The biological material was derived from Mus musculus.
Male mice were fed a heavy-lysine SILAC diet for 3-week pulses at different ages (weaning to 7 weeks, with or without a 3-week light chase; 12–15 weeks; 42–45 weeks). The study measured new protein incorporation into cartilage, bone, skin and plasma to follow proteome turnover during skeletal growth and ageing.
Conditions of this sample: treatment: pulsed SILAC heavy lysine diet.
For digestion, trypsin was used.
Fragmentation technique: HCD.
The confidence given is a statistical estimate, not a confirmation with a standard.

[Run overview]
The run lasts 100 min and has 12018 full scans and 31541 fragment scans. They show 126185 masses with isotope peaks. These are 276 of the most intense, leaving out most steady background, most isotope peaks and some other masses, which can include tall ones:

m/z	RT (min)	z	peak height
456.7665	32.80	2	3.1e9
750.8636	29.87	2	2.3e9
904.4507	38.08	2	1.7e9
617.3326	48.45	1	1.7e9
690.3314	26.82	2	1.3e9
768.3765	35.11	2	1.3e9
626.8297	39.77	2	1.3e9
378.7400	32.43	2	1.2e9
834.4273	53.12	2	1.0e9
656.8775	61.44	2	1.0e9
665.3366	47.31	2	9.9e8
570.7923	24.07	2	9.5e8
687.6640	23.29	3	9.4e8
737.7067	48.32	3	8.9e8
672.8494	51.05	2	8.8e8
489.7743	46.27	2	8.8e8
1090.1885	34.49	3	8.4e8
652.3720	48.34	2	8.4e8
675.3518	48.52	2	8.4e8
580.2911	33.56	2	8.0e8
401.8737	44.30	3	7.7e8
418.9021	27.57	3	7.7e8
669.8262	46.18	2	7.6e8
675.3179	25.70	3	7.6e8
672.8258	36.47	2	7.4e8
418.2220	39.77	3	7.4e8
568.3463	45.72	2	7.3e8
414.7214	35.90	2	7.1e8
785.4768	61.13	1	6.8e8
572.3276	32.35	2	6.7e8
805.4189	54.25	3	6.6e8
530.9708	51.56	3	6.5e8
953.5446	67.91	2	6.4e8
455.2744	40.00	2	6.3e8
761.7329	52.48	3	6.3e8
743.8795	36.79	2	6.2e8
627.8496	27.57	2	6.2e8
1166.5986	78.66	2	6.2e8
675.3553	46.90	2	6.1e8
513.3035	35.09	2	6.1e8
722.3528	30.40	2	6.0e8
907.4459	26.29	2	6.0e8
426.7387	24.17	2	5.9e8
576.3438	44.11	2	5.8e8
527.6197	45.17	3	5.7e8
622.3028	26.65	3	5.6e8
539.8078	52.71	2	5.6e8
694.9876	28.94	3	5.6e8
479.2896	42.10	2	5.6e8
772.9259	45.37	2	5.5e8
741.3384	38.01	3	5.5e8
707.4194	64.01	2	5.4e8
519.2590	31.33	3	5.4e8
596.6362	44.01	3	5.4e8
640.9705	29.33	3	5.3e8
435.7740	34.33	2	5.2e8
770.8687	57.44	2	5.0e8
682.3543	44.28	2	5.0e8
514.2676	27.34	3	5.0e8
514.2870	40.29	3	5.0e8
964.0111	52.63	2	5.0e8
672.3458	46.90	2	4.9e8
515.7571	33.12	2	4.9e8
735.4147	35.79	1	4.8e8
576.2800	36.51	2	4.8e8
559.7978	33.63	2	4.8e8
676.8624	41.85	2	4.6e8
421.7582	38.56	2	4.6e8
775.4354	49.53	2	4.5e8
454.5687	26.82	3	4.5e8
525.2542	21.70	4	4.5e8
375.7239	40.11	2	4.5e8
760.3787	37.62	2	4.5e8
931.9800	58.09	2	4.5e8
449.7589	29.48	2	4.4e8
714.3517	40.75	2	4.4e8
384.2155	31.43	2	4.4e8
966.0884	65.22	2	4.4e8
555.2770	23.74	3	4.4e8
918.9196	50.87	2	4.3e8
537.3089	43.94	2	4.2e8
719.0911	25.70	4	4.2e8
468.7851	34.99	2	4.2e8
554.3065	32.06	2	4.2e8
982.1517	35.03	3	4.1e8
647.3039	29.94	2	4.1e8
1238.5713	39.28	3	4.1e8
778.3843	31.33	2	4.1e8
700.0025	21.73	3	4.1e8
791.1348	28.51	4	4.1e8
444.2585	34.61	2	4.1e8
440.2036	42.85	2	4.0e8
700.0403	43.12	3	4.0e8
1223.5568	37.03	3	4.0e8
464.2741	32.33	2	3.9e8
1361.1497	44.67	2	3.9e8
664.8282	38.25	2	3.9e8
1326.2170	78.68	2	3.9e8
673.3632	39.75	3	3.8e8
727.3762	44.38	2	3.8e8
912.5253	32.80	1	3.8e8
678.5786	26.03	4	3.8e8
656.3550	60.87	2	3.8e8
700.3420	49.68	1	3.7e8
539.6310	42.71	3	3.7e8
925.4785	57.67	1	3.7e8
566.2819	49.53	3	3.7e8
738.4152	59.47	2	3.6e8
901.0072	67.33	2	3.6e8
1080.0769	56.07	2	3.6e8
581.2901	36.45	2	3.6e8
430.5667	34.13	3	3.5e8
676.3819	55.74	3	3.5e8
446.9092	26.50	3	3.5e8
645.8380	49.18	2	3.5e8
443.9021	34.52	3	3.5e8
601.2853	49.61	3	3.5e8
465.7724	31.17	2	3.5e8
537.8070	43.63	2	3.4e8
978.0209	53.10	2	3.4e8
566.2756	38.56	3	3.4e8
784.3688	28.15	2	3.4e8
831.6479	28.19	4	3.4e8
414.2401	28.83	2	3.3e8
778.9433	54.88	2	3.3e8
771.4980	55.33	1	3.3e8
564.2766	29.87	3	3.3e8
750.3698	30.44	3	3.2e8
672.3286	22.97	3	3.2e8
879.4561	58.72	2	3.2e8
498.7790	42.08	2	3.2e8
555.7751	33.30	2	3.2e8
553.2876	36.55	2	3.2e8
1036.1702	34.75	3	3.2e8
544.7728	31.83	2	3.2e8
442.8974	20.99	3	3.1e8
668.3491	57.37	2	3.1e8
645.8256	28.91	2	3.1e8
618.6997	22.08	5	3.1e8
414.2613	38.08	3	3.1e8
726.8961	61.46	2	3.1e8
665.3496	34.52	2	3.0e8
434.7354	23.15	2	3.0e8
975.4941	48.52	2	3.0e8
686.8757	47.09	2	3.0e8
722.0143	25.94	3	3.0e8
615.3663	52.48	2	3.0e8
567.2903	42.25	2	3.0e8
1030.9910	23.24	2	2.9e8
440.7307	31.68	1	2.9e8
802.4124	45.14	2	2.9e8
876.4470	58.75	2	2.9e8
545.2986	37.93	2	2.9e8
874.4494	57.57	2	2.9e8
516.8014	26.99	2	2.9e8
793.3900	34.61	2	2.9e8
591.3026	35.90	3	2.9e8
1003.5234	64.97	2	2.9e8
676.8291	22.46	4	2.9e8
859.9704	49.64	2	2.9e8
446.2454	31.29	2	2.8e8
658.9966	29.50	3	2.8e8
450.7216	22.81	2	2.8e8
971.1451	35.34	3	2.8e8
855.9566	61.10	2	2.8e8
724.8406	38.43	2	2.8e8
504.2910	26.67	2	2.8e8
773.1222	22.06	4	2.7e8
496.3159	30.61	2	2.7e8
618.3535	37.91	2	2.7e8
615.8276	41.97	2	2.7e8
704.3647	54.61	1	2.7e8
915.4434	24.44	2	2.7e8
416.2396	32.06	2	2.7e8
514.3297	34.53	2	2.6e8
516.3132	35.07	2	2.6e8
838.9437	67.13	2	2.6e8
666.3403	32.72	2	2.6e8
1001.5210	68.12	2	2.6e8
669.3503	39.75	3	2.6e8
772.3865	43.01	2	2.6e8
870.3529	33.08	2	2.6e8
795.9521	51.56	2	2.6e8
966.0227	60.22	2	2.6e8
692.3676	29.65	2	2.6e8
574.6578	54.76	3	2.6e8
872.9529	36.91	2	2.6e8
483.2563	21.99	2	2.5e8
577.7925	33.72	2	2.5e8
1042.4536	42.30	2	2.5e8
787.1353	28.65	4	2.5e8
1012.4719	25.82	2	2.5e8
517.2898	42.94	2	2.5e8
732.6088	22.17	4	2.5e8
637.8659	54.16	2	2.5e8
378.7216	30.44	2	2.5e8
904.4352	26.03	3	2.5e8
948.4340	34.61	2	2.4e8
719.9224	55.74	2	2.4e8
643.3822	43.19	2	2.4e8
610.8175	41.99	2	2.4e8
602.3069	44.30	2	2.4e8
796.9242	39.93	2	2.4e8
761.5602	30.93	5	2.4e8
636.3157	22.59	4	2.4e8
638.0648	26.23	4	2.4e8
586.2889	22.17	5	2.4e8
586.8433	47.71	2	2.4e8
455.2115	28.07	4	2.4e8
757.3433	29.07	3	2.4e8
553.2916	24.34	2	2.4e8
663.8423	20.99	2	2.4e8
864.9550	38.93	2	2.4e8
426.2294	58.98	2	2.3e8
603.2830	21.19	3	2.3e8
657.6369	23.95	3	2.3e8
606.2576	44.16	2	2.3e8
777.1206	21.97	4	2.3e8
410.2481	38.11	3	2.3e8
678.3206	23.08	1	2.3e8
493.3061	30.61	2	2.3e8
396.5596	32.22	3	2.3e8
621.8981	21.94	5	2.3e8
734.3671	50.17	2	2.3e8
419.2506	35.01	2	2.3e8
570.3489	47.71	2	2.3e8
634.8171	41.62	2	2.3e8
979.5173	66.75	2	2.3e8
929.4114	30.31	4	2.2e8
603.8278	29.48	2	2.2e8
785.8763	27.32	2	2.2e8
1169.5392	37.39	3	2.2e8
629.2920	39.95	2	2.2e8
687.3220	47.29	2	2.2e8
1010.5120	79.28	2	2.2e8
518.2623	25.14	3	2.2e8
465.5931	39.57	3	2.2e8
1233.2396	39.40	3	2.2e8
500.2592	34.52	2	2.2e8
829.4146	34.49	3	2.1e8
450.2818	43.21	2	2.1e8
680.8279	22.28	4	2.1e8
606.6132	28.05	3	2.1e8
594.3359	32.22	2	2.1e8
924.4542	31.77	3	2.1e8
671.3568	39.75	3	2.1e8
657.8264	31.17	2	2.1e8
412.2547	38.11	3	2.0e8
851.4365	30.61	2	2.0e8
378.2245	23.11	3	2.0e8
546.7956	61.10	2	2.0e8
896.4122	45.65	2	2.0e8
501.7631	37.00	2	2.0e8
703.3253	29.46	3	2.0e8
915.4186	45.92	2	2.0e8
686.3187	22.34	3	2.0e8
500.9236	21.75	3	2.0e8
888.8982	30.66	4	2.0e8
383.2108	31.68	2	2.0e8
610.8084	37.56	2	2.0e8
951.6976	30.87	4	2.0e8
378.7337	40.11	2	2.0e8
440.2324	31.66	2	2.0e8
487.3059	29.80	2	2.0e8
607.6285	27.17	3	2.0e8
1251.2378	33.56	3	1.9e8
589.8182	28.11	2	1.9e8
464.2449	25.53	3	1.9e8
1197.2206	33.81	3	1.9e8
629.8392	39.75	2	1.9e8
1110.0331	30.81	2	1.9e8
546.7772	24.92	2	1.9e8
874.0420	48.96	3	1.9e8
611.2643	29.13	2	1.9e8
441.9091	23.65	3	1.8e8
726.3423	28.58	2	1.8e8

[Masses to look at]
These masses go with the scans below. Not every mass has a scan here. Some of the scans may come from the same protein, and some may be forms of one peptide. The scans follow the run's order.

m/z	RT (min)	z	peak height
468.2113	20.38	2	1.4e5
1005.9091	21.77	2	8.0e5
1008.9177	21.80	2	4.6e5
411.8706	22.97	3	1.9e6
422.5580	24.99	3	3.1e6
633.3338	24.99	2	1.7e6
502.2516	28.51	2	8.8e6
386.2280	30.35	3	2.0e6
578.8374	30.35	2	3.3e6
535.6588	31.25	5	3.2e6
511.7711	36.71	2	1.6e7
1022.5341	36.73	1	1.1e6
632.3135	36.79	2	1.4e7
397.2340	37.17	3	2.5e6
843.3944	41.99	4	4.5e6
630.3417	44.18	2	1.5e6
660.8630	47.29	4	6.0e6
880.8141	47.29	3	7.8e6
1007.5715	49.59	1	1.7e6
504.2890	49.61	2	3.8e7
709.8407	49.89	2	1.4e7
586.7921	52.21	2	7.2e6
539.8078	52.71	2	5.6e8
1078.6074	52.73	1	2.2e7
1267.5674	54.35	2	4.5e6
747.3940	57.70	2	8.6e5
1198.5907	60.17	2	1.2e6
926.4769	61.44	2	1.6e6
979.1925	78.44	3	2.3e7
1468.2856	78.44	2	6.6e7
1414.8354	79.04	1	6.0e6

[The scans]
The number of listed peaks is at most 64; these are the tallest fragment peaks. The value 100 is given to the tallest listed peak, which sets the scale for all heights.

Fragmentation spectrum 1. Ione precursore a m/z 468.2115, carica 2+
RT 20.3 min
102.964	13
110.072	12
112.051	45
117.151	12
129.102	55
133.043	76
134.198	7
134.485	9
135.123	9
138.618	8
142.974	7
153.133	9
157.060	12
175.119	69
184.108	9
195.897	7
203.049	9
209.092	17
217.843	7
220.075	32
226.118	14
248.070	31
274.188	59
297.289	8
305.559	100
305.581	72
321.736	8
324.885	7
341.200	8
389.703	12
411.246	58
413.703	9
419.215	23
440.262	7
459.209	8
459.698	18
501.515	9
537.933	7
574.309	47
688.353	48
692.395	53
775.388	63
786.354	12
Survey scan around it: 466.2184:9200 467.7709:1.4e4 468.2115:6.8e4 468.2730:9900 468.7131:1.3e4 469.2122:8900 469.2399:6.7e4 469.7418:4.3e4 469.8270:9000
ID: C[+57.0215]SNYHVR
Confidence in the match: confident
Alternative assignments: -
Fragment assignments:
175.12	y1
274.19	y2
411.25	y3
574.31	y4
688.35	y5
775.39	y6
248.07	b2
133.04	a1
220.08	a2
459.21	precursor-H2O(2+)
459.70	precursor-NH3(2+)
110.07	imm. H

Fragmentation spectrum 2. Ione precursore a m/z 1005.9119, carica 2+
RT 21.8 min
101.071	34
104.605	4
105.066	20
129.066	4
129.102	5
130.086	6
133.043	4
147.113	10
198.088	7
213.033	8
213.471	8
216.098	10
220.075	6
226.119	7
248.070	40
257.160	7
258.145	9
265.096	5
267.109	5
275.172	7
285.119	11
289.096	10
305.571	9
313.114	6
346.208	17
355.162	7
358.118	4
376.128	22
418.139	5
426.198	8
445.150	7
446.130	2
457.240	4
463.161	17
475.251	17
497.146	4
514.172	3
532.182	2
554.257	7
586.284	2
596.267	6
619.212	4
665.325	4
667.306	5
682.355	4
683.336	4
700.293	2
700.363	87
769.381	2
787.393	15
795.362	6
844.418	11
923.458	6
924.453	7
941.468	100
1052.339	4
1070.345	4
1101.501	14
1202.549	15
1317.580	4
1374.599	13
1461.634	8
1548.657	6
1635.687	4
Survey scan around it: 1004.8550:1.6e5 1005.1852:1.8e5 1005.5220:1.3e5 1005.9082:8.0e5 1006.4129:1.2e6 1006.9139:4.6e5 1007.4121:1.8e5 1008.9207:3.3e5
ID: SC[+57.0215]QSSSGDTC[+57.0215]PGSPQEAQK
Confidence in the match: confident
Alternative assignments: -
Fragment assignments:
147.11	y1
275.17	y2
346.21	y3
475.25	y4
700.36	y6
787.39	y7
844.42	y8
941.47	y9
1101.50	y10
1202.55	y11
1317.58	y12
1374.60	y13
1461.63	y14
1548.66	y15
1635.69	y16
248.07	b2
376.13	b3
463.16	b4
1070.35	b10
129.10	y1-H2O
130.09	y1-NH3
257.16	y2-H2O
258.15	y2-NH3
457.24	y4-H2O
586.28	y5-NH3
682.36	y6-H2O
683.34	y6-NH3
769.38	y7-H2O
923.46	y9-H2O
358.12	b3-H2O
445.15	b4-H2O
446.13	b4-NH3
532.18	b5-H2O
619.21	b6-H2O
1052.34	b10-H2O
220.08	a2
198.09	int. QS-H2O
216.10	int. QS
226.12	int. PQ
289.10	int. C[+57.0215]Q
355.16	int. PQE
426.20	int. PQEA
554.26	int. PQEAQ
596.27	int. PGSPQE
101.07	imm. Q
133.04	imm. C(cam)
924.45	y9-H2O 13C

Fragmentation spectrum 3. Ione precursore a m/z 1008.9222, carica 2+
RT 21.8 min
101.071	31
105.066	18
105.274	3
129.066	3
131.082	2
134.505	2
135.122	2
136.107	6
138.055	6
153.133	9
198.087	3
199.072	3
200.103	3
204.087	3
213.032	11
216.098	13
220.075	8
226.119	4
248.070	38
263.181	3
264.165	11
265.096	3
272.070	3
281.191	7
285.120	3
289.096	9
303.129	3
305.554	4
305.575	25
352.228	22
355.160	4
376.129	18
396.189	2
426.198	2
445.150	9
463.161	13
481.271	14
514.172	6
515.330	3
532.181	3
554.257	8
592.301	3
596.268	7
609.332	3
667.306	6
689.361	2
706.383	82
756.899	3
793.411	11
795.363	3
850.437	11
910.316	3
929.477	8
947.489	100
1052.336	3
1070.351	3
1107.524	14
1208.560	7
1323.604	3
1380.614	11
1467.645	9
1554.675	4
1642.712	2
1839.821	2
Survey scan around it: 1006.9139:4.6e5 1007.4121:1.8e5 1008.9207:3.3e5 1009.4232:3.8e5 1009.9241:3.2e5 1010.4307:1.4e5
Compared with scan 2, the neutral mass is about 6.02 Da heavier. Recurring here: that scan's b2, b3, b4 and b10. Shifted by that mass: scan 2's y1 to 153.13, y2 to 281.19, y3 to 352.23, y4 to 481.27, y6 to 706.38.
ID: SC[+57.0215]QSSSGDTC[+57.0215]PGSPQEAQK[+6.0201]
Confidence in the match: confident
Alternative assignments: -
Fragment assignments:
153.13	y1
281.19	y2
352.23	y3
481.27	y4
609.33	y5
706.38	y6
793.41	y7
850.44	y8
947.49	y9
1107.52	y10
1208.56	y11
1323.60	y12
1380.61	y13
1467.65	y14
1554.68	y15
248.07	b2
376.13	b3
463.16	b4
910.32	b9
1070.35	b10
135.12	y1-H2O
136.11	y1-NH3
263.18	y2-H2O
264.17	y2-NH3
592.30	y5-NH3
689.36	y6-NH3
929.48	y9-H2O
596.27	y11-NH3(2+)
445.15	b4-H2O
532.18	b5-H2O
1052.34	b10-H2O
220.08	a2
198.09	int. QS-H2O
200.10	int. AQ
216.10	int. QS
226.12	int. PQ
285.12	int. QSS-H2O
289.10	int. C[+57.0215]Q
303.13	int. QSS
355.16	int. PQE
426.20	int. PQEA
554.26	int. PQEAQ
101.07	imm. Q

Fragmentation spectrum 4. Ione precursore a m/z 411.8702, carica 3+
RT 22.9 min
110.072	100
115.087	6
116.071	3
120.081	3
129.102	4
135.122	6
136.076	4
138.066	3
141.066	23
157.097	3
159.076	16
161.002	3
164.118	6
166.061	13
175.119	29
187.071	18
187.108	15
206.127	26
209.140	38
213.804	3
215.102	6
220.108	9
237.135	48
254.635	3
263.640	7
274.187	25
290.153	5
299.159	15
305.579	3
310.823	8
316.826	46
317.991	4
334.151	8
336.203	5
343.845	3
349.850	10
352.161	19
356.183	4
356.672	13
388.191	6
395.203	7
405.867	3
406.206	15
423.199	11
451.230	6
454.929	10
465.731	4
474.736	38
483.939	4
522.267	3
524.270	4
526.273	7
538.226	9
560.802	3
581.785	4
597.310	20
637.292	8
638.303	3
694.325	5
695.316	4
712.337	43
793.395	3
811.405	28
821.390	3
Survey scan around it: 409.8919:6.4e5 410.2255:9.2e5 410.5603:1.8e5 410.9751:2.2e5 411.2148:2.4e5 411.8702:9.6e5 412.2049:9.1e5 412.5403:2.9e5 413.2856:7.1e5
ID: ADVHVDADHVR
Confidence in the match: confident
Alternative assignments: -
Fragment assignments:
175.12	y1
274.19	y2
206.13	y3(2+)
526.27	y4
263.64	y4(2+)
597.31	y5
299.16	y5(2+)
712.34	y6
356.67	y6(2+)
811.41	y7
406.21	y7(2+)
474.74	y8(2+)
316.83	y8(3+)
524.27	y9(2+)
349.85	y9(3+)
581.79	y10(2+)
388.19	y10(3+)
187.07	b2
423.20	b4
522.27	b5
637.29	b6
254.64	y4-H2O(2+)
290.15	y5-H2O(2+)
694.33	y6-H2O
695.32	y6-NH3
793.40	y7-H2O
465.73	y8-H2O(2+)
159.08	a2
395.20	a4
405.87	precursor-H2O(3+)
187.11	int. DV-CO
209.14	int. VH-CO
215.10	int. DV
237.14	int. VH
336.20	int. VHV
352.16	int. DVH
451.23	int. DVHV
110.07	imm. H
638.30	b6 13C

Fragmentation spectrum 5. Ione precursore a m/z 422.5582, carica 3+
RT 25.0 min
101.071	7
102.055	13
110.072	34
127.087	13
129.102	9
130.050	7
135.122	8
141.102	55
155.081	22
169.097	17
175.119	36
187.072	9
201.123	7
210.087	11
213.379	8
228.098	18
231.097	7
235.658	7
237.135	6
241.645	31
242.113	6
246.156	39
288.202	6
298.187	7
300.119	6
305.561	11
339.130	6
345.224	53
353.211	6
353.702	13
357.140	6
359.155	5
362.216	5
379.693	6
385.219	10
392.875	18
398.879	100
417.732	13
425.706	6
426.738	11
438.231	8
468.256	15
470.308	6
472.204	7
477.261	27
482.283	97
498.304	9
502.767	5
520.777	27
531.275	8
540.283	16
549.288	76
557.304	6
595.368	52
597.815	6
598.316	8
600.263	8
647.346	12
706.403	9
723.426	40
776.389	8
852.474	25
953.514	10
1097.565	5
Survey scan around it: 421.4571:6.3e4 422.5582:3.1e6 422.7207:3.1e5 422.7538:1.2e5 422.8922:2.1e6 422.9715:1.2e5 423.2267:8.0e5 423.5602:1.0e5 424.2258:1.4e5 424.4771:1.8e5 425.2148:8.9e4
ID: APGSTEQLHVAR
Confidence in the match: confident
Alternative assignments: -
Fragment assignments:
175.12	y1
246.16	y2
345.22	y3
482.28	y4
241.65	y4(2+)
595.37	y5
298.19	y5(2+)
723.43	y6
362.22	y6(2+)
852.47	y7
426.74	y7(2+)
953.51	y8
477.26	y8(2+)
520.78	y9(2+)
1097.57	y10
549.29	y10(2+)
597.82	y11(2+)
398.88	y11(3+)
169.10	b2
706.40	y6-NH3
353.70	y6-NH3(2+)
417.73	y7-H2O(2+)
468.26	y8-H2O(2+)
540.28	y10-H2O(2+)
141.10	a2
127.09	int. PG-CO
155.08	int. PG
231.10	int. TE
237.14	int. HV
242.11	int. PGS
359.16	int. TEQ
472.20	int. PGSTE
600.26	int. PGSTEQ
101.07	imm. Q
102.06	imm. E
110.07	imm. H
598.32	y11(2+) 13C

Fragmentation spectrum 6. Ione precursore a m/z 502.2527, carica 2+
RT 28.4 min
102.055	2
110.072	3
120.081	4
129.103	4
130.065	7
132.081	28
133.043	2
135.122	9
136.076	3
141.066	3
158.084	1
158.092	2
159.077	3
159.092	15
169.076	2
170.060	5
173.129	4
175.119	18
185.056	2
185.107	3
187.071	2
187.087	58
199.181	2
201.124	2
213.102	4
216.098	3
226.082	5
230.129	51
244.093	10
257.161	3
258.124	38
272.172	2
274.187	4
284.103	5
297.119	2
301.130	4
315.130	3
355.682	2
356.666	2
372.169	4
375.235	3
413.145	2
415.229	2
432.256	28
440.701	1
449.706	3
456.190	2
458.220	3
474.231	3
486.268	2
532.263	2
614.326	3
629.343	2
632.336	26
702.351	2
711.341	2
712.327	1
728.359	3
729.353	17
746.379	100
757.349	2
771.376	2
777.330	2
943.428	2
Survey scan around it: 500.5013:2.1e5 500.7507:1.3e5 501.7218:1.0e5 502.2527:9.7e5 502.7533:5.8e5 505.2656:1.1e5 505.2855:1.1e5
ID: AWNEAGTVR
Confidence in the match: confident
Alternative assignments: -
Fragment assignments:
175.12	y1
274.19	y2
375.24	y3
432.26	y4
632.34	y6
746.38	y7
258.12	b2
372.17	b3
158.09	y1-NH3
257.16	y2-NH3
415.23	y4-NH3
486.27	y5-NH3
614.33	y6-H2O
729.35	y7-NH3
458.22	y8-NH3(2+)
230.13	a2
141.07	int. GT-H2O
159.08	int. GT
173.13	int. TV-CO
201.12	int. TV
216.10	int. NE-CO
226.08	int. NE-H2O
244.09	int. NE
297.12	int. NEA-H2O
301.13	int. WN
315.13	int. NEA
102.06	imm. E
159.09	imm. W

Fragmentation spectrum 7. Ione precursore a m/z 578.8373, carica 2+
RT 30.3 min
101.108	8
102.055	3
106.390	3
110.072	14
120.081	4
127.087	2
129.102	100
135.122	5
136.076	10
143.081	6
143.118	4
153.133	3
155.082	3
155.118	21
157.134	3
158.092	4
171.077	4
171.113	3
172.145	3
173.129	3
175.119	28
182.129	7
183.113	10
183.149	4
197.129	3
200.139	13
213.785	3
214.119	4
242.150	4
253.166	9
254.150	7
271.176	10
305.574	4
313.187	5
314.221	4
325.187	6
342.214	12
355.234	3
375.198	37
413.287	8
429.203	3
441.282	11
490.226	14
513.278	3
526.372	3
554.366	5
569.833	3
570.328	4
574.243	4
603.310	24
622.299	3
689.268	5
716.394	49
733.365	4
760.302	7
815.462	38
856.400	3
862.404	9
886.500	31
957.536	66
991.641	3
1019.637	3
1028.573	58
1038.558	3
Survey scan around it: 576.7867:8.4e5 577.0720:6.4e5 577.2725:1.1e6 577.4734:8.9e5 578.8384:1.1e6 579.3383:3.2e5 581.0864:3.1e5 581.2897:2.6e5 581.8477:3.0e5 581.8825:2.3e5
ID: KAAAVLLDAER
Confidence in the match: confident
Alternative assignments: -
Fragment assignments:
175.12	y1
375.20	y3
490.23	y4
603.31	y5
716.39	y6
815.46	y7
886.50	y8
957.54	y9
1028.57	y10
200.14	b2
271.18	b3
342.21	b4
441.28	b5
554.37	b6
158.09	y1-NH3
182.13	b2-H2O
183.11	b2-NH3
253.17	b3-H2O
254.15	b3-NH3
325.19	b4-NH3
101.11	a1
172.15	a2
314.22	a4
413.29	a5
526.37	a6
569.83	precursor-H2O(2+)
570.33	precursor-NH3(2+)
143.08	int. AA
143.12	int. AV-CO
171.11	int. AV
214.12	int. AAA
242.15	int. AAV
313.19	int. AAAV
355.23	int. AAVL
429.20	int. LDAE
102.06	imm. E

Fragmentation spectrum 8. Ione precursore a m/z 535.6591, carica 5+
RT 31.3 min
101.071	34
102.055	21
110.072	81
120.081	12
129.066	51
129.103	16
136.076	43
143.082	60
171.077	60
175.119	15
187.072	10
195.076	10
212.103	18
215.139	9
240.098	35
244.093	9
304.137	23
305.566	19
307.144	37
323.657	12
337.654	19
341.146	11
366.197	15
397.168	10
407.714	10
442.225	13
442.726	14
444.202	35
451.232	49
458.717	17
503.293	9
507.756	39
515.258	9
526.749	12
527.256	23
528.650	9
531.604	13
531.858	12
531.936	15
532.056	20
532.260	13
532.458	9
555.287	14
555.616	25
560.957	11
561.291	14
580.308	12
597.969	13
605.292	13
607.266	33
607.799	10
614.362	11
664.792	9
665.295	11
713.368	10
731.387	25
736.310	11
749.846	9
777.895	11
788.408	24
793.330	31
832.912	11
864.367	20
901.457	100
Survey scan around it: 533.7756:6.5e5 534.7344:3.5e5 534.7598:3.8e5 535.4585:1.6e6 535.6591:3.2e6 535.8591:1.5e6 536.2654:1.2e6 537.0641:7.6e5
ID: QQGSGPHLELQGLHQAQAGEYHC[+57.0215]K selected as M+1
Confidence in the match: fairly confident
Alternative assignments: -
Fragment assignments:
307.14	y2
444.20	y3
607.27	y4
304.14	y4(2+)
736.31	y5
793.33	y6
397.17	y6(2+)
864.37	y7
664.79	y11(2+)
749.85	y13(2+)
561.29	b16(3+)
129.10	y1-H2O
240.10	b2-NH3
337.65	b7-H2O(2+)
458.72	b9-H2O(2+)
515.26	b10-H2O(2+)
607.80	b12-H2O(2+)
832.91	b16-NH3(2+)
101.07	a1
531.86	precursor-H2O(5+)
532.06	precursor-NH3(5+)
102.06	imm. E
110.07	imm. H
136.08	imm. Y
532.26	precursor-NH3(5+) 13C
532.46	precursor-NH3(5+) 13C2
665.30	y11(2+) 13C

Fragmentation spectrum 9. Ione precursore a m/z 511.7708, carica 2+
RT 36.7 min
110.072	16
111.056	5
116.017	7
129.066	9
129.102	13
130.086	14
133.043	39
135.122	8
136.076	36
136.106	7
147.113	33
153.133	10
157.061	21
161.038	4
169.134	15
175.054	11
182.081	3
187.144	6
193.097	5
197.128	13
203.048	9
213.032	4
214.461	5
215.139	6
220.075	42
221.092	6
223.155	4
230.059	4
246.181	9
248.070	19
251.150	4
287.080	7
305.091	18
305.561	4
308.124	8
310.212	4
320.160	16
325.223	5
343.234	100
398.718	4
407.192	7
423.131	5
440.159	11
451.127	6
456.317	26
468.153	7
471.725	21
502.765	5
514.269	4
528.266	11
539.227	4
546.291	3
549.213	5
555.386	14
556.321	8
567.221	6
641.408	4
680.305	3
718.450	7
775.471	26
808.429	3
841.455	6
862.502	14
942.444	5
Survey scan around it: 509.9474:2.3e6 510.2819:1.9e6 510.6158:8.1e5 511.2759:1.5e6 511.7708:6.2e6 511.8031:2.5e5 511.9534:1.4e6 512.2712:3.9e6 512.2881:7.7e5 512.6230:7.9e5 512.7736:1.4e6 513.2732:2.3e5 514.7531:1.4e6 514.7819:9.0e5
ID: C[+57.0215]SGYVLPVK
Confidence in the match: confident
Alternative assignments: -
Fragment assignments:
147.11	y1
246.18	y2
343.23	y3
456.32	y4
555.39	y5
718.45	y6
775.47	y7
862.50	y8
248.07	b2
305.09	b3
468.15	b4
567.22	b5
680.31	b6
129.10	y1-H2O
130.09	y1-NH3
325.22	y3-H2O
230.06	b2-H2O
287.08	b3-H2O
549.21	b5-H2O
133.04	a1
220.08	a2
440.16	a4
539.23	a5
502.77	precursor-H2O(2+)
169.13	int. PV-CO
193.10	int. GY-CO
197.13	int. PV
221.09	int. GY
308.12	int. SGY
310.21	int. VLP
320.16	int. GYV
407.19	int. SGYV
136.08	imm. Y

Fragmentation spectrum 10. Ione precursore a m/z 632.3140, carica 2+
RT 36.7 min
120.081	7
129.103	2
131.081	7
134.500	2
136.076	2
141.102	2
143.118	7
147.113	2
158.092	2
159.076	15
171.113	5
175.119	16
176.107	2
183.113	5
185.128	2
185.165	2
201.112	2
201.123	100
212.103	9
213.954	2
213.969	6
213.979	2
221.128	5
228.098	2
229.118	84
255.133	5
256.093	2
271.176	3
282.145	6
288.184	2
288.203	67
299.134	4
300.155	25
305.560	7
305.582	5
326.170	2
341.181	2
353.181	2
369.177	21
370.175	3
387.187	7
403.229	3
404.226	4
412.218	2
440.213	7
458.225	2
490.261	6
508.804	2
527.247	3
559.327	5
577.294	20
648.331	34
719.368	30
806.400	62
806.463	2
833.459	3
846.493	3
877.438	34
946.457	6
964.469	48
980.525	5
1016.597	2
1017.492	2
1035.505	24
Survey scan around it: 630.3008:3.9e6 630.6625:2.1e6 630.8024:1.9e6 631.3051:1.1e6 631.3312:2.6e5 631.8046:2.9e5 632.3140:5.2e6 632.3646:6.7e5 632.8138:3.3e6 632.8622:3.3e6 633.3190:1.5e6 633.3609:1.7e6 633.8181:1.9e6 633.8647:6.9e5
ID: DLASASAASSDLR
Confidence in the match: confident
Alternative assignments: -
Fragment assignments:
175.12	y1
288.20	y2
403.23	y3
490.26	y4
577.29	y5
648.33	y6
719.37	y7
806.40	y8
877.44	y9
964.47	y10
1035.51	y11
229.12	b2
300.16	b3
387.19	b4
458.23	b5
158.09	y1-NH3
271.18	y2-NH3
946.46	y10-H2O
1017.49	y11-H2O
282.15	b3-H2O
369.18	b4-H2O
440.21	b5-H2O
527.25	b6-H2O
201.12	a2
131.08	int. AS-CO
159.08	int. AS
185.13	int. LA
370.18	b4-H2O 13C

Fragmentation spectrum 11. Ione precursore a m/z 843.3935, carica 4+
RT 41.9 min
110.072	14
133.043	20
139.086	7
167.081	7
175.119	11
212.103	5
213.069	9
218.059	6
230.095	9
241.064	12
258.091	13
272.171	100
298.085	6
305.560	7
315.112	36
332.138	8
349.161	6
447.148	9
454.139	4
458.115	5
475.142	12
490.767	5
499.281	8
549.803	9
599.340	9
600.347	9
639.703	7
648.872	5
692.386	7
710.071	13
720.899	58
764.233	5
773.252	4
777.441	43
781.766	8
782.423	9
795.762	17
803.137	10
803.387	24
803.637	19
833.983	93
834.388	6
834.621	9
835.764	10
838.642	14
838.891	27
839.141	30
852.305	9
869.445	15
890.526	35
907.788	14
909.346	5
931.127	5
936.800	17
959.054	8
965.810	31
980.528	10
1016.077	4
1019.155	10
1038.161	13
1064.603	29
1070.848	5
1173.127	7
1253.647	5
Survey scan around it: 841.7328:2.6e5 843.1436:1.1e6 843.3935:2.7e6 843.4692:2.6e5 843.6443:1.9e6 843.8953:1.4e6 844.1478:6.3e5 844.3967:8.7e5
ID: C[+57.0215]PGC[+57.0215]SSDTC[+57.0215]GC[+57.0215]PNHILLGSVVTPSGRPLSGAR selected as M+1
Confidence in the match: tentative
Alternative assignments: -
Fragment assignments:
175.12	y1
600.35	y6
499.28	y10(2+)
549.80	y11(2+)
599.34	y12(2+)
648.87	y13(2+)
692.39	y14(2+)
720.90	y15(2+)
777.44	y16(2+)
833.98	y17(2+)
890.53	y18(2+)
959.05	y19(2+)
639.70	y19(3+)
1016.08	y20(2+)
1064.60	y21(2+)
710.07	y21(3+)
1173.13	y23(2+)
782.42	y23(3+)
835.76	y24(3+)
869.45	y25(3+)
907.79	y26(3+)
936.80	y27(3+)
965.81	y28(3+)
1019.16	y29(3+)
1038.16	y30(3+)
803.14	y31(4+)
258.09	b2
315.11	b3
475.14	b4
764.23	b7
795.76	b14(2+)
852.31	b15(2+)
980.53	y10-NH3
490.77	y10-NH3(2+)
133.04	a1
230.10	a2
447.15	a4
838.64	precursor-H2O(4+)
838.89	precursor-NH3(4+)
212.10	int. PN
218.06	int. GC[+57.0215]
349.16	int. PNH
110.07	imm. H
803.39	y31(4+) 13C
803.64	y31(4+) 13C2
839.14	precursor-NH3(4+) 13C

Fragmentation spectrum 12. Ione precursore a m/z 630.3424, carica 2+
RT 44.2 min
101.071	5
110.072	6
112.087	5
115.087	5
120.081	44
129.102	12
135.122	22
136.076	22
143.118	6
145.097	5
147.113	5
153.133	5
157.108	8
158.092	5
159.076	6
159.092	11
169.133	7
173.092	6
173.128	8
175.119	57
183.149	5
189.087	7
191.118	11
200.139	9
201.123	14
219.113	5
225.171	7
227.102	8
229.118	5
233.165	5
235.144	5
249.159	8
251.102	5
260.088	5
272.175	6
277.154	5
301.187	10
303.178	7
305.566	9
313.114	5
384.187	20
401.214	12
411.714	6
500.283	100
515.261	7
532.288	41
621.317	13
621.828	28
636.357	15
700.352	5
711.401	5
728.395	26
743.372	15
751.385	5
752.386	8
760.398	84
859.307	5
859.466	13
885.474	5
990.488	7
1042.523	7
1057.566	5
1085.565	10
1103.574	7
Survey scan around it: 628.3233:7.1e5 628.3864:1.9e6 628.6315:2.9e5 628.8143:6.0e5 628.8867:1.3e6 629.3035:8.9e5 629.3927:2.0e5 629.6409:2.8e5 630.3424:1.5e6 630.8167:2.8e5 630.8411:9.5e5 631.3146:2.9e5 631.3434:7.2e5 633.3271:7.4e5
ID: RLFN[+0.9840]LDVPER
Confidence in the match: confident
Alternative assignments: -
Fragment assignments:
175.12	y1
401.21	y3
500.28	y4
728.40	y6
990.49	y8
1103.57	y9
532.29	b4
760.40	b6
859.47	b7
1085.57	b9
157.11	y1-H2O
158.09	y1-NH3
384.19	y3-NH3
515.26	b4-NH3
743.37	b6-NH3
1057.57	a9
621.83	precursor-NH3(2+)
201.12	int. N[+0.9840]L-CO
227.10	int. PE
229.12	int. N[+0.9840]L
112.09	imm. R-NH3
120.08	imm. F

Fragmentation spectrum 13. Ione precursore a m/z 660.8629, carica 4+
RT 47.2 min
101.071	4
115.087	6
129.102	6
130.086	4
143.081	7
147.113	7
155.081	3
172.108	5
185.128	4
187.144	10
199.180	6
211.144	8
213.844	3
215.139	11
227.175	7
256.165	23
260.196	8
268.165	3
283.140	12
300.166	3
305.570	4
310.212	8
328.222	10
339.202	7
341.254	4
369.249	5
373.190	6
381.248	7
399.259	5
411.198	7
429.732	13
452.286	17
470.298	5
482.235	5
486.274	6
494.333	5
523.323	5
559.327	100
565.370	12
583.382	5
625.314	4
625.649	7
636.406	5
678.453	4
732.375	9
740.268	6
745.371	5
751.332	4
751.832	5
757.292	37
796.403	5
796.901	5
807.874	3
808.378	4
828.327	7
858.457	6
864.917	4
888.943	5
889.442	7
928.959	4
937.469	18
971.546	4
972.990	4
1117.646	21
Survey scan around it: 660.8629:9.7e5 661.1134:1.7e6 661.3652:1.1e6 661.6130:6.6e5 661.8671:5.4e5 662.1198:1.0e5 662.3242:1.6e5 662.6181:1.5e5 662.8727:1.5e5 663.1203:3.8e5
ID: AALLTILAPGQQAC[+57.0215]DPRPQEHLIK
Confidence in the match: confident
Alternative assignments: -
Fragment assignments:
147.11	y1
260.20	y2
187.14	y3(2+)
1117.65	y9
559.33	y9(2+)
732.38	y12(2+)
796.40	y13(2+)
625.31	y16(3+)
972.99	y17(2+)
143.08	b2
256.17	b3
369.25	b4
470.30	b5
583.38	b6
129.10	y1-H2O
130.09	y1-NH3
452.29	b5-H2O
565.37	b6-H2O
678.45	b7-H2O
115.09	a2
341.25	a4
155.08	int. PG
185.13	int. AL
199.18	int. LL-CO
215.14	int. LT
227.18	int. LL
283.14	int. PGQ
310.21	int. LLT-H2O
328.22	int. LLT
339.20	int. LAPG
399.26	int. ALLT
411.20	int. PGQQ
482.24	int. PGQQA
745.37	int. PRPQEH
101.07	imm. Q
625.65	y16(3+) 13C
796.90	y13(2+) 13C

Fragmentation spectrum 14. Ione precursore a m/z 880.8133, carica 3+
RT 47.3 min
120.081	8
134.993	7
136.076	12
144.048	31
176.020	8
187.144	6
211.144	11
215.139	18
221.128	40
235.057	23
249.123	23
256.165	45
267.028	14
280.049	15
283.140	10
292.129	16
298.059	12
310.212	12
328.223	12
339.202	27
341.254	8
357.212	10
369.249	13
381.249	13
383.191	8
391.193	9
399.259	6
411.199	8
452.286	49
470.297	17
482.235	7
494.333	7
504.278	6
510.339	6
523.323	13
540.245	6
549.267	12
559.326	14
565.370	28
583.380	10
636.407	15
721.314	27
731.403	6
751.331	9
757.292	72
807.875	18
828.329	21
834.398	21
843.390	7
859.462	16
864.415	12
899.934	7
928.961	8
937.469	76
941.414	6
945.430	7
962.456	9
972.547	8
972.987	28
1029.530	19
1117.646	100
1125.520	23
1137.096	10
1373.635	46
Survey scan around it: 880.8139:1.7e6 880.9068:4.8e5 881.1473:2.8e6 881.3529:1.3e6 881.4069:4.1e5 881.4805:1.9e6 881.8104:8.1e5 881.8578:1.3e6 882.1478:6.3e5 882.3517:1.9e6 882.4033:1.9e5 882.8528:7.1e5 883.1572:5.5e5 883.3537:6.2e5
The same neutral mass as scan 13, at another charge and at about the same time. The peaks in common include scan 13's b3, b4, b5, b6, y3(2+), y9, y9(2+) and y17(2+).
ID: AALLTILAPGQQAC[+57.0215]DPRPQEHLIK
Confidence in the match: fairly confident
Alternative assignments: -
Fragment assignments:
187.14	y3(2+)
510.34	y4
1117.65	y9
559.33	y9(2+)
972.99	y17(2+)
1029.53	y18(2+)
256.17	b3
369.25	b4
470.30	b5
583.38	b6
452.29	b5-H2O
565.37	b6-H2O
341.25	a4
283.14	int. PGQ
310.21	int. LLT-H2O
328.22	int. LLT
339.20	int. LAPG
399.26	int. ALLT
411.20	int. PGQQ
482.24	int. PGQQA

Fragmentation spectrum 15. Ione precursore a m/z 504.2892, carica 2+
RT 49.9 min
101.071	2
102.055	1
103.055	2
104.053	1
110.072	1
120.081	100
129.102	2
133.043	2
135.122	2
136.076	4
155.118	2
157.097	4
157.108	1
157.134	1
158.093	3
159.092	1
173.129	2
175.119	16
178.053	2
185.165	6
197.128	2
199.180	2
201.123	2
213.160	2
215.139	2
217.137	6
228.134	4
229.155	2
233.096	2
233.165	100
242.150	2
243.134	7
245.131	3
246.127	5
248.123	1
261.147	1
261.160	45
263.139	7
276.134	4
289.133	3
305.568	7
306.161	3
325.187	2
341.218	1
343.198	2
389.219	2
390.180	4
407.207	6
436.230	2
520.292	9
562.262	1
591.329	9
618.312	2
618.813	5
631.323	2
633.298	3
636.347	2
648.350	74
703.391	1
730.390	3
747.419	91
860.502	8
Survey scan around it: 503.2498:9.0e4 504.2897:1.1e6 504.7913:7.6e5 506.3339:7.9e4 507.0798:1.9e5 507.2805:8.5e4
ID: FLVGALTMR
Confidence in the match: confident
Alternative assignments: -
Fragment assignments:
175.12	y1
306.16	y2
407.21	y3
520.29	y4
591.33	y5
648.35	y6
747.42	y7
860.50	y8
261.16	b2
157.11	y1-H2O
158.09	y1-NH3
289.13	y2-NH3
390.18	y3-NH3
631.32	y6-NH3
730.39	y7-NH3
233.17	a2
129.10	int. VG-CO
157.10	int. VG
185.17	int. LV-CO
197.13	int. LT-H2O
213.16	int. LV
215.14	int. LT
228.13	int. VGA
233.10	int. TM
242.15	int. GAL
341.22	int. LVGA
343.20	int. GALT
104.05	imm. M
120.08	imm. F

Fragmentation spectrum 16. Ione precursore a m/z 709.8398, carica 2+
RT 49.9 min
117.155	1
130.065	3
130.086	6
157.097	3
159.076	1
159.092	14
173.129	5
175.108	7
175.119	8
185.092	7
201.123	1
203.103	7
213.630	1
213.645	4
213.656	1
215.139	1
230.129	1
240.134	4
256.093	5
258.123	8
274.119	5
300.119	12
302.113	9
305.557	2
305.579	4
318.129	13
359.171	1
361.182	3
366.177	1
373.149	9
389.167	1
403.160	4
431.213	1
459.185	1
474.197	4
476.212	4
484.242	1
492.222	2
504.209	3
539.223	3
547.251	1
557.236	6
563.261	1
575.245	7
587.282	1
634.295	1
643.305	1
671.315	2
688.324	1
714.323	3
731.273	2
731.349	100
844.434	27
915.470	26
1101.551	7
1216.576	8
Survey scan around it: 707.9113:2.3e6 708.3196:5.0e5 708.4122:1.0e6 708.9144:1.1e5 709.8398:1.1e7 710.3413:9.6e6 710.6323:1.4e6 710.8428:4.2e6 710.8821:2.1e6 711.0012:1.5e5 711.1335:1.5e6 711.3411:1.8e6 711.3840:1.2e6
ID: TTDWALPAAMGER
Confidence in the match: confident
Alternative assignments: -
Fragment assignments:
175.12	y1
361.18	y3
492.22	y4
563.26	y5
634.30	y6
731.35	y7
366.18	y7(2+)
844.43	y8
915.47	y9
1101.55	y10
1216.58	y11
203.10	b2
318.13	b3
504.21	b4
575.25	b5
688.32	b6
714.32	y7-NH3
185.09	b2-H2O
300.12	b3-H2O
557.24	b5-H2O
175.11	a2
476.21	a4
547.25	a5
230.13	int. WA-CO
240.13	int. PAA
258.12	int. WA
274.12	int. AAM
302.11	int. DW
373.15	int. DWA
403.16	int. TDW
474.20	int. TDWA
159.09	imm. W

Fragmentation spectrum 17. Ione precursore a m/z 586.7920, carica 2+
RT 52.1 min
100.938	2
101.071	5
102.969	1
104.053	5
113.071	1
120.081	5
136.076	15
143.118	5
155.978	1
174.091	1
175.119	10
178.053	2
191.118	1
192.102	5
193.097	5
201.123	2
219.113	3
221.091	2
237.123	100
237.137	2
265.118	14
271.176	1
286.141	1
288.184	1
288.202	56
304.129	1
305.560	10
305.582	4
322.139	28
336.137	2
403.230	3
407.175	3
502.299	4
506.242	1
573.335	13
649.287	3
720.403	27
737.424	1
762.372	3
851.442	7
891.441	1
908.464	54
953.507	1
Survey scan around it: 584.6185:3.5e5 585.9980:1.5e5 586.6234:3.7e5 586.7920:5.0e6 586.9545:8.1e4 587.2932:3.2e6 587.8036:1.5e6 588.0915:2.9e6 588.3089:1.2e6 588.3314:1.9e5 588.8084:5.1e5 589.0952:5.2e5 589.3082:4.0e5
ID: TYGMFAVDLR
Confidence in the match: confident
Alternative assignments: -
Fragment assignments:
175.12	y1
288.20	y2
403.23	y3
502.30	y4
573.34	y5
720.40	y6
851.44	y7
908.46	y8
265.12	b2
322.14	b3
271.18	y2-NH3
891.44	y8-NH3
304.13	b3-H2O
237.12	a2
191.12	int. FA-CO
193.10	int. YG-CO
219.11	int. FA
221.09	int. YG
286.14	int. AVD
336.14	int. GMF
407.18	int. GMFA
104.05	imm. M
120.08	imm. F
136.08	imm. Y

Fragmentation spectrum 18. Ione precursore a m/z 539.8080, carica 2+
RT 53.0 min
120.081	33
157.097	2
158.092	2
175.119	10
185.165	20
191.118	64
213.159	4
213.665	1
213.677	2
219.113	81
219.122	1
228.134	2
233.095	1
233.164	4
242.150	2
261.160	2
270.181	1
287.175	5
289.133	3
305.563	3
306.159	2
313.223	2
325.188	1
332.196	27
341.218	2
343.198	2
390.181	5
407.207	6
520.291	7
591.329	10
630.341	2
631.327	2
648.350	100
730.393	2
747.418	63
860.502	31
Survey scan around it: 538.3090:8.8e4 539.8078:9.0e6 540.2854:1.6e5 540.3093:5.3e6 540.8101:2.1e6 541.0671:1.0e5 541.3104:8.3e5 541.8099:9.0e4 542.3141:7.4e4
Relative to scan 15, this peptide measures about 71.04 Da heavier. Recurring here: that scan's y1, y2, y3, y4, y5, y6, y7 and y8. Moved by the same mass: scan 15's b2 to 332.20 (b3 here).
ID: AFLVGALTMR
Confidence in the match: confident
Alternative assignments: -
Fragment assignments:
175.12	y1
306.16	y2
407.21	y3
520.29	y4
591.33	y5
648.35	y6
747.42	y7
860.50	y8
219.11	b2
332.20	b3
158.09	y1-NH3
289.13	y2-NH3
390.18	y3-NH3
630.34	y6-H2O
631.33	y6-NH3
730.39	y7-NH3
191.12	a2
157.10	int. VG
185.17	int. LV-CO
213.16	int. LV
228.13	int. VGA
233.10	int. TM
233.16	int. FL-CO
242.15	int. GAL
261.16	int. FL
270.18	int. LVG
341.22	int. LVGA
343.20	int. GALT
120.08	imm. F

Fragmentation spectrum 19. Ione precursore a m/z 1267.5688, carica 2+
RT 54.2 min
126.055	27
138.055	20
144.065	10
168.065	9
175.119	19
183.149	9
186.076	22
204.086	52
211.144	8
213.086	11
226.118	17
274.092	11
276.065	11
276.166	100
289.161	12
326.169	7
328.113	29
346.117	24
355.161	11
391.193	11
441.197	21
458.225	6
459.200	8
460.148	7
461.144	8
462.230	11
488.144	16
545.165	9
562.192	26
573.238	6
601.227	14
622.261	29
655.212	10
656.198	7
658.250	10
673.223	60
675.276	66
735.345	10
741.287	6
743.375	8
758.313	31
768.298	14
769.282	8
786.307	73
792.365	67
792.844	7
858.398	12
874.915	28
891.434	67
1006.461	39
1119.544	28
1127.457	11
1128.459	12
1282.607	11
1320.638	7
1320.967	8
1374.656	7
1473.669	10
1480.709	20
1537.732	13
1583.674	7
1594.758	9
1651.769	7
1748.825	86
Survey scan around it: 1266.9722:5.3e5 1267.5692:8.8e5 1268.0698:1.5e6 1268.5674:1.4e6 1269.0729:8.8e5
ID: LPDDC[+57.0215]GQPGGGPTYLDVGLC[+57.0215]ADTR
Confidence in the match: confident
Alternative assignments: -
Fragment assignments:
175.12	y1
276.17	y2
391.19	y3
462.23	y4
622.26	y5
735.35	y6
792.37	y7
891.43	y8
1006.46	y9
1119.54	y10
1282.61	y11
1480.71	y13
1537.73	y14
1594.76	y15
1651.77	y16
1748.83	y17
874.92	y17(2+)
211.14	b2
326.17	b3
441.20	b4
601.23	b5
658.25	b6
786.31	b7
768.30	b7-H2O
769.28	b7-NH3
183.15	a2
573.24	a5
758.31	a7
213.09	int. PD
226.12	int. QP
276.07	int. DC[+57.0215]
328.11	int. PDD
346.12	int. C[+57.0215]GQ
461.14	int. DC[+57.0215]GQ
488.14	int. PDDC[+57.0215]
545.17	int. PDDC[+57.0215]G
673.22	int. PDDC[+57.0215]GQ

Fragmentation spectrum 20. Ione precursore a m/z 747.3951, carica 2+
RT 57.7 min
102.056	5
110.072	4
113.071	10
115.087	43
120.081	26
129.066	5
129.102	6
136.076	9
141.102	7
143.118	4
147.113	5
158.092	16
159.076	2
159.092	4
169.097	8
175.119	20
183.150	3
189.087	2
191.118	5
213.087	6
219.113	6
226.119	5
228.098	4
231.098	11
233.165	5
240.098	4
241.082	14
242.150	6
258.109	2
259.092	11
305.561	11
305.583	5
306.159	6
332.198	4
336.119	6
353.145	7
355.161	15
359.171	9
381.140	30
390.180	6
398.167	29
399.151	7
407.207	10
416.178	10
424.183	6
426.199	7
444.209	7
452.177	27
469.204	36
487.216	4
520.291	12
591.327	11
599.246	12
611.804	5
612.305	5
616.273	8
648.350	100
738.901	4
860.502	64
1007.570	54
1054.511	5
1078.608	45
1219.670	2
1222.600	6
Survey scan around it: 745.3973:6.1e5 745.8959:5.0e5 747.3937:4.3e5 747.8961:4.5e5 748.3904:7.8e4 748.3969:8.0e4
Against scan 18, the neutral mass is about 415.17 Da heavier. Recurring here: scan 18's y1, y2, y3, y4, y5, y6 and y8.
ID: EER[+0.9840]AFLVGALTMR
Confidence in the match: fairly confident
Alternative assignments: -
Fragment assignments:
175.12	y1
306.16	y2
407.21	y3
520.29	y4
591.33	y5
648.35	y6
860.50	y8
1007.57	y9
1078.61	y10
259.09	b2
416.18	b3
487.22	b4
158.09	y1-NH3
390.18	y3-NH3
241.08	b2-H2O
398.17	b3-H2O
399.15	b3-NH3
469.20	b4-H2O
616.27	b5-H2O
102.06	a1
231.10	a2
129.07	int. GA
191.12	int. AF-CO
219.11	int. AF
242.15	int. GAL
332.20	int. AFL
120.08	imm. F

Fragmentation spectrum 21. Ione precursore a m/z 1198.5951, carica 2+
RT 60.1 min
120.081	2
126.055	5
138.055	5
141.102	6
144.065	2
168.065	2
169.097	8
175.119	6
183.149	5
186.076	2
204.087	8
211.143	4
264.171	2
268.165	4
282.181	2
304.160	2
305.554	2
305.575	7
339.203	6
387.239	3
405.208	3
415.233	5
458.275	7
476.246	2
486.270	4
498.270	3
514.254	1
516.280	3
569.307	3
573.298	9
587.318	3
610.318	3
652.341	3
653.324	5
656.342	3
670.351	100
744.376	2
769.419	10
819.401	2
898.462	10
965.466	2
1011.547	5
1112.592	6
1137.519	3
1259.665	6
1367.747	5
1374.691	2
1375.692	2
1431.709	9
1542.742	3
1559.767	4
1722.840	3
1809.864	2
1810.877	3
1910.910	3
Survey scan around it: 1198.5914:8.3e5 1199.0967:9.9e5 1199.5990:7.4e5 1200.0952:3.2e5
ID: APIGFTSYQGDFTIEVPPATER
Confidence in the match: confident
Alternative assignments: -
Fragment assignments:
175.12	y1
304.16	y2
405.21	y3
476.25	y4
573.30	y5
670.35	y6
769.42	y7
898.46	y8
1011.55	y9
1112.59	y10
1259.67	y11
1374.69	y12
1431.71	y13
1559.77	y14
1722.84	y15
1809.86	y16
1910.91	y17
169.10	b2
282.18	b3
339.20	b4
486.27	b5
587.32	b6
965.47	b9
1137.52	b11
652.34	y6-H2O
653.32	y6-NH3
1542.74	y14-NH3
264.17	b3-H2O
569.31	b6-H2O
656.34	b7-H2O
819.40	b8-H2O
141.10	a2
458.28	a5
183.15	int. PI-CO
211.14	int. PI
268.17	int. PIG
415.23	int. PIGF
516.28	int. PIGFT
120.08	imm. F
1375.69	y12 13C
1810.88	y16 13C

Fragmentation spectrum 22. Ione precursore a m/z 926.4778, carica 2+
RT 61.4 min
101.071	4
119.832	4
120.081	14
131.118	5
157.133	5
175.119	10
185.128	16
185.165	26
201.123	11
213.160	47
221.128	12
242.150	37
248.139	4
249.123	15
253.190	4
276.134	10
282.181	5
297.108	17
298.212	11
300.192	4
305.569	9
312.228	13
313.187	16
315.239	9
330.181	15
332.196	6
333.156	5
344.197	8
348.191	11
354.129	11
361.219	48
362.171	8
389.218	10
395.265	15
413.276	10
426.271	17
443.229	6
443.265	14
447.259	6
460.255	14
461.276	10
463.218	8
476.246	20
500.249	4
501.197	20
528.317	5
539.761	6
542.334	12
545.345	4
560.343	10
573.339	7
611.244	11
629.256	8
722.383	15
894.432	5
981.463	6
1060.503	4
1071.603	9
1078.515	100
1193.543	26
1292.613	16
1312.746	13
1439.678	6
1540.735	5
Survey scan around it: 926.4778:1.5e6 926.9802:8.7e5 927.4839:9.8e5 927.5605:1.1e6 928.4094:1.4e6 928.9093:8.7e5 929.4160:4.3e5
ID: LVVTFVDPSGDFVDSVR
Confidence in the match: confident
Alternative assignments: -
Fragment assignments:
175.12	y1
361.22	y3
476.25	y4
722.38	y6
894.43	y8
981.46	y9
1078.52	y10
539.76	y10(2+)
1193.54	y11
1292.61	y12
1439.68	y13
1540.74	y14
213.16	b2
312.23	b3
413.28	b4
560.34	b5
1060.50	y10-H2O
395.27	b4-H2O
542.33	b5-H2O
185.17	a2
201.12	int. VT
221.13	int. TF-CO
249.12	int. TF
282.18	int. VVT-H2O
300.19	int. VVT
330.18	int. VTF-H2O
348.19	int. VTF
362.17	int. FVD
447.26	int. VVTF
463.22	int. TFVD
120.08	imm. F

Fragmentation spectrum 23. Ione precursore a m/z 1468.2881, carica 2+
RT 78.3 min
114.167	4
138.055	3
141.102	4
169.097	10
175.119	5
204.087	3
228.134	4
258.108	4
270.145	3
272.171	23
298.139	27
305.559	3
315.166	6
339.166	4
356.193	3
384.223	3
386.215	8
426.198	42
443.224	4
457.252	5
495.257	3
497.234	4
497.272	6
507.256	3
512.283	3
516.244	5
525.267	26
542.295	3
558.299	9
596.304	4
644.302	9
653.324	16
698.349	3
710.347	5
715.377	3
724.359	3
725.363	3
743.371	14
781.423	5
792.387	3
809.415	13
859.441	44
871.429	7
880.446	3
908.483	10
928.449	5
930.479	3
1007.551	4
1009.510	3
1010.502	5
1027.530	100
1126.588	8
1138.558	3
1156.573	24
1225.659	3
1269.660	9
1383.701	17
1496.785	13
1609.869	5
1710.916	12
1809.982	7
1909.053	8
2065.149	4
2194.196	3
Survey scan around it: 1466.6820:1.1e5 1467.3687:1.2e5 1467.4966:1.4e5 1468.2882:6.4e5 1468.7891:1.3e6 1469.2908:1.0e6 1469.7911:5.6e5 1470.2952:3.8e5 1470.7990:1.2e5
ID: FAPAEQVQGVVVTLLNLEPAPGFTANPR
Confidence in the match: confident
Alternative assignments: -
Fragment assignments:
175.12	y1
272.17	y2
386.22	y3
457.25	y4
558.30	y5
859.44	y8
930.48	y9
1156.57	y11
1269.66	y12
1383.70	y13
1496.79	y14
1609.87	y15
1710.92	y16
1809.98	y17
2065.15	y20
516.24	b5
644.30	b6
743.37	b7
871.43	b8
928.45	b9
1027.53	b10
1126.59	b11
1225.66	b12
1909.05	b18
1138.56	y11-H2O
725.36	b7-H2O
1009.51	b10-H2O
1010.50	b10-NH3
715.38	a7
141.10	int. AP-CO
169.10	int. AP
228.13	int. QV
258.11	int. EQ
298.14	int. PAE
356.19	int. QVQ
384.22	int. VQGV
426.20	int. PAEQ
525.27	int. PAEQV
653.32	int. PAEQVQ

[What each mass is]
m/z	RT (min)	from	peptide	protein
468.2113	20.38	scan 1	C[+57.0215]SNYHVR	Cilp2
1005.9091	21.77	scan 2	SC[+57.0215]QSSSGDTC[+57.0215]PGSPQEAQK	Cilp2
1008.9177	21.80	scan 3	SC[+57.0215]QSSSGDTC[+57.0215]PGSPQEAQK[+6.0201]	Cilp2
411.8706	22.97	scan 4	ADVHVDADHVR	Cilp2
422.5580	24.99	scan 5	APGSTEQLHVAR	Cilp2
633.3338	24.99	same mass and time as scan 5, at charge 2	APGSTEQLHVAR	Cilp2
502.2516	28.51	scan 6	AWNEAGTVR	Cilp2
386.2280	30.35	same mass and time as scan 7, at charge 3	KAAAVLLDAER	Cilp2
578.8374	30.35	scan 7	KAAAVLLDAER	Cilp2
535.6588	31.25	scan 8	QQGSGPHLELQGLHQAQAGEYHC[+57.0215]K selected as M+1	Cilp2
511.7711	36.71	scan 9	C[+57.0215]SGYVLPVK	Cilp2
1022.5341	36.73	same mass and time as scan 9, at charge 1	C[+57.0215]SGYVLPVK	Cilp2
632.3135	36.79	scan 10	DLASASAASSDLR	Cilp2
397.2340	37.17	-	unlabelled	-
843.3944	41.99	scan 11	C[+57.0215]PGC[+57.0215]SSDTC[+57.0215]GC[+57.0215]PNHILLGSVVTPSGRPLSGAR selected as M+1 (only a guess)	Cilp2, if the peptide is right
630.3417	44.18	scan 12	RLFN[+0.9840]LDVPER	Cilp2
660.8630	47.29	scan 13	AALLTILAPGQQAC[+57.0215]DPRPQEHLIK	Cilp2
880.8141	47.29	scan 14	AALLTILAPGQQAC[+57.0215]DPRPQEHLIK	Cilp2
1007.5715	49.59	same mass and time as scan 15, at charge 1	FLVGALTMR	Cilp2
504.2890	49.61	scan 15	FLVGALTMR	Cilp2
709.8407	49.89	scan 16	TTDWALPAAMGER	Cilp2
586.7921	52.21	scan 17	TYGMFAVDLR	Cilp2
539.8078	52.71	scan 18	AFLVGALTMR	Cilp2
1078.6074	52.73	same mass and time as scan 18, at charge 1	AFLVGALTMR	Cilp2
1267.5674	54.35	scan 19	LPDDC[+57.0215]GQPGGGPTYLDVGLC[+57.0215]ADTR	Cilp2
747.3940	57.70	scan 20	EER[+0.9840]AFLVGALTMR	Cilp2
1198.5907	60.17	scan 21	APIGFTSYQGDFTIEVPPATER	Cilp2
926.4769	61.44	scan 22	LVVTFVDPSGDFVDSVR	Cilp2
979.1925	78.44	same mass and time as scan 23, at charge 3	FAPAEQVQGVVVTLLNLEPAPGFTANPR	Cilp2
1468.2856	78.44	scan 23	FAPAEQVQGVVVTLLNLEPAPGFTANPR	Cilp2
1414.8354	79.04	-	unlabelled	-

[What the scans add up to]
- Scans 1, 2, 3, 4, 5, 6, 7, 8, 9, 10, 12, 13, 14, 15, 16, 17, 18, 19, 20, 21, 22 and 23: 20 peptides of Cartilage intermediate layer protein 2 (Cilp2, D3Z7H8). These scans cover residues 100-112, 134-140, 172-190, 338-370, 373-420, 451-459, 499-537, 557-567, 615-627, 640-672, 716-728, 731-740 and 755-782 of its 1162 residues. Scan 11 may belong here too.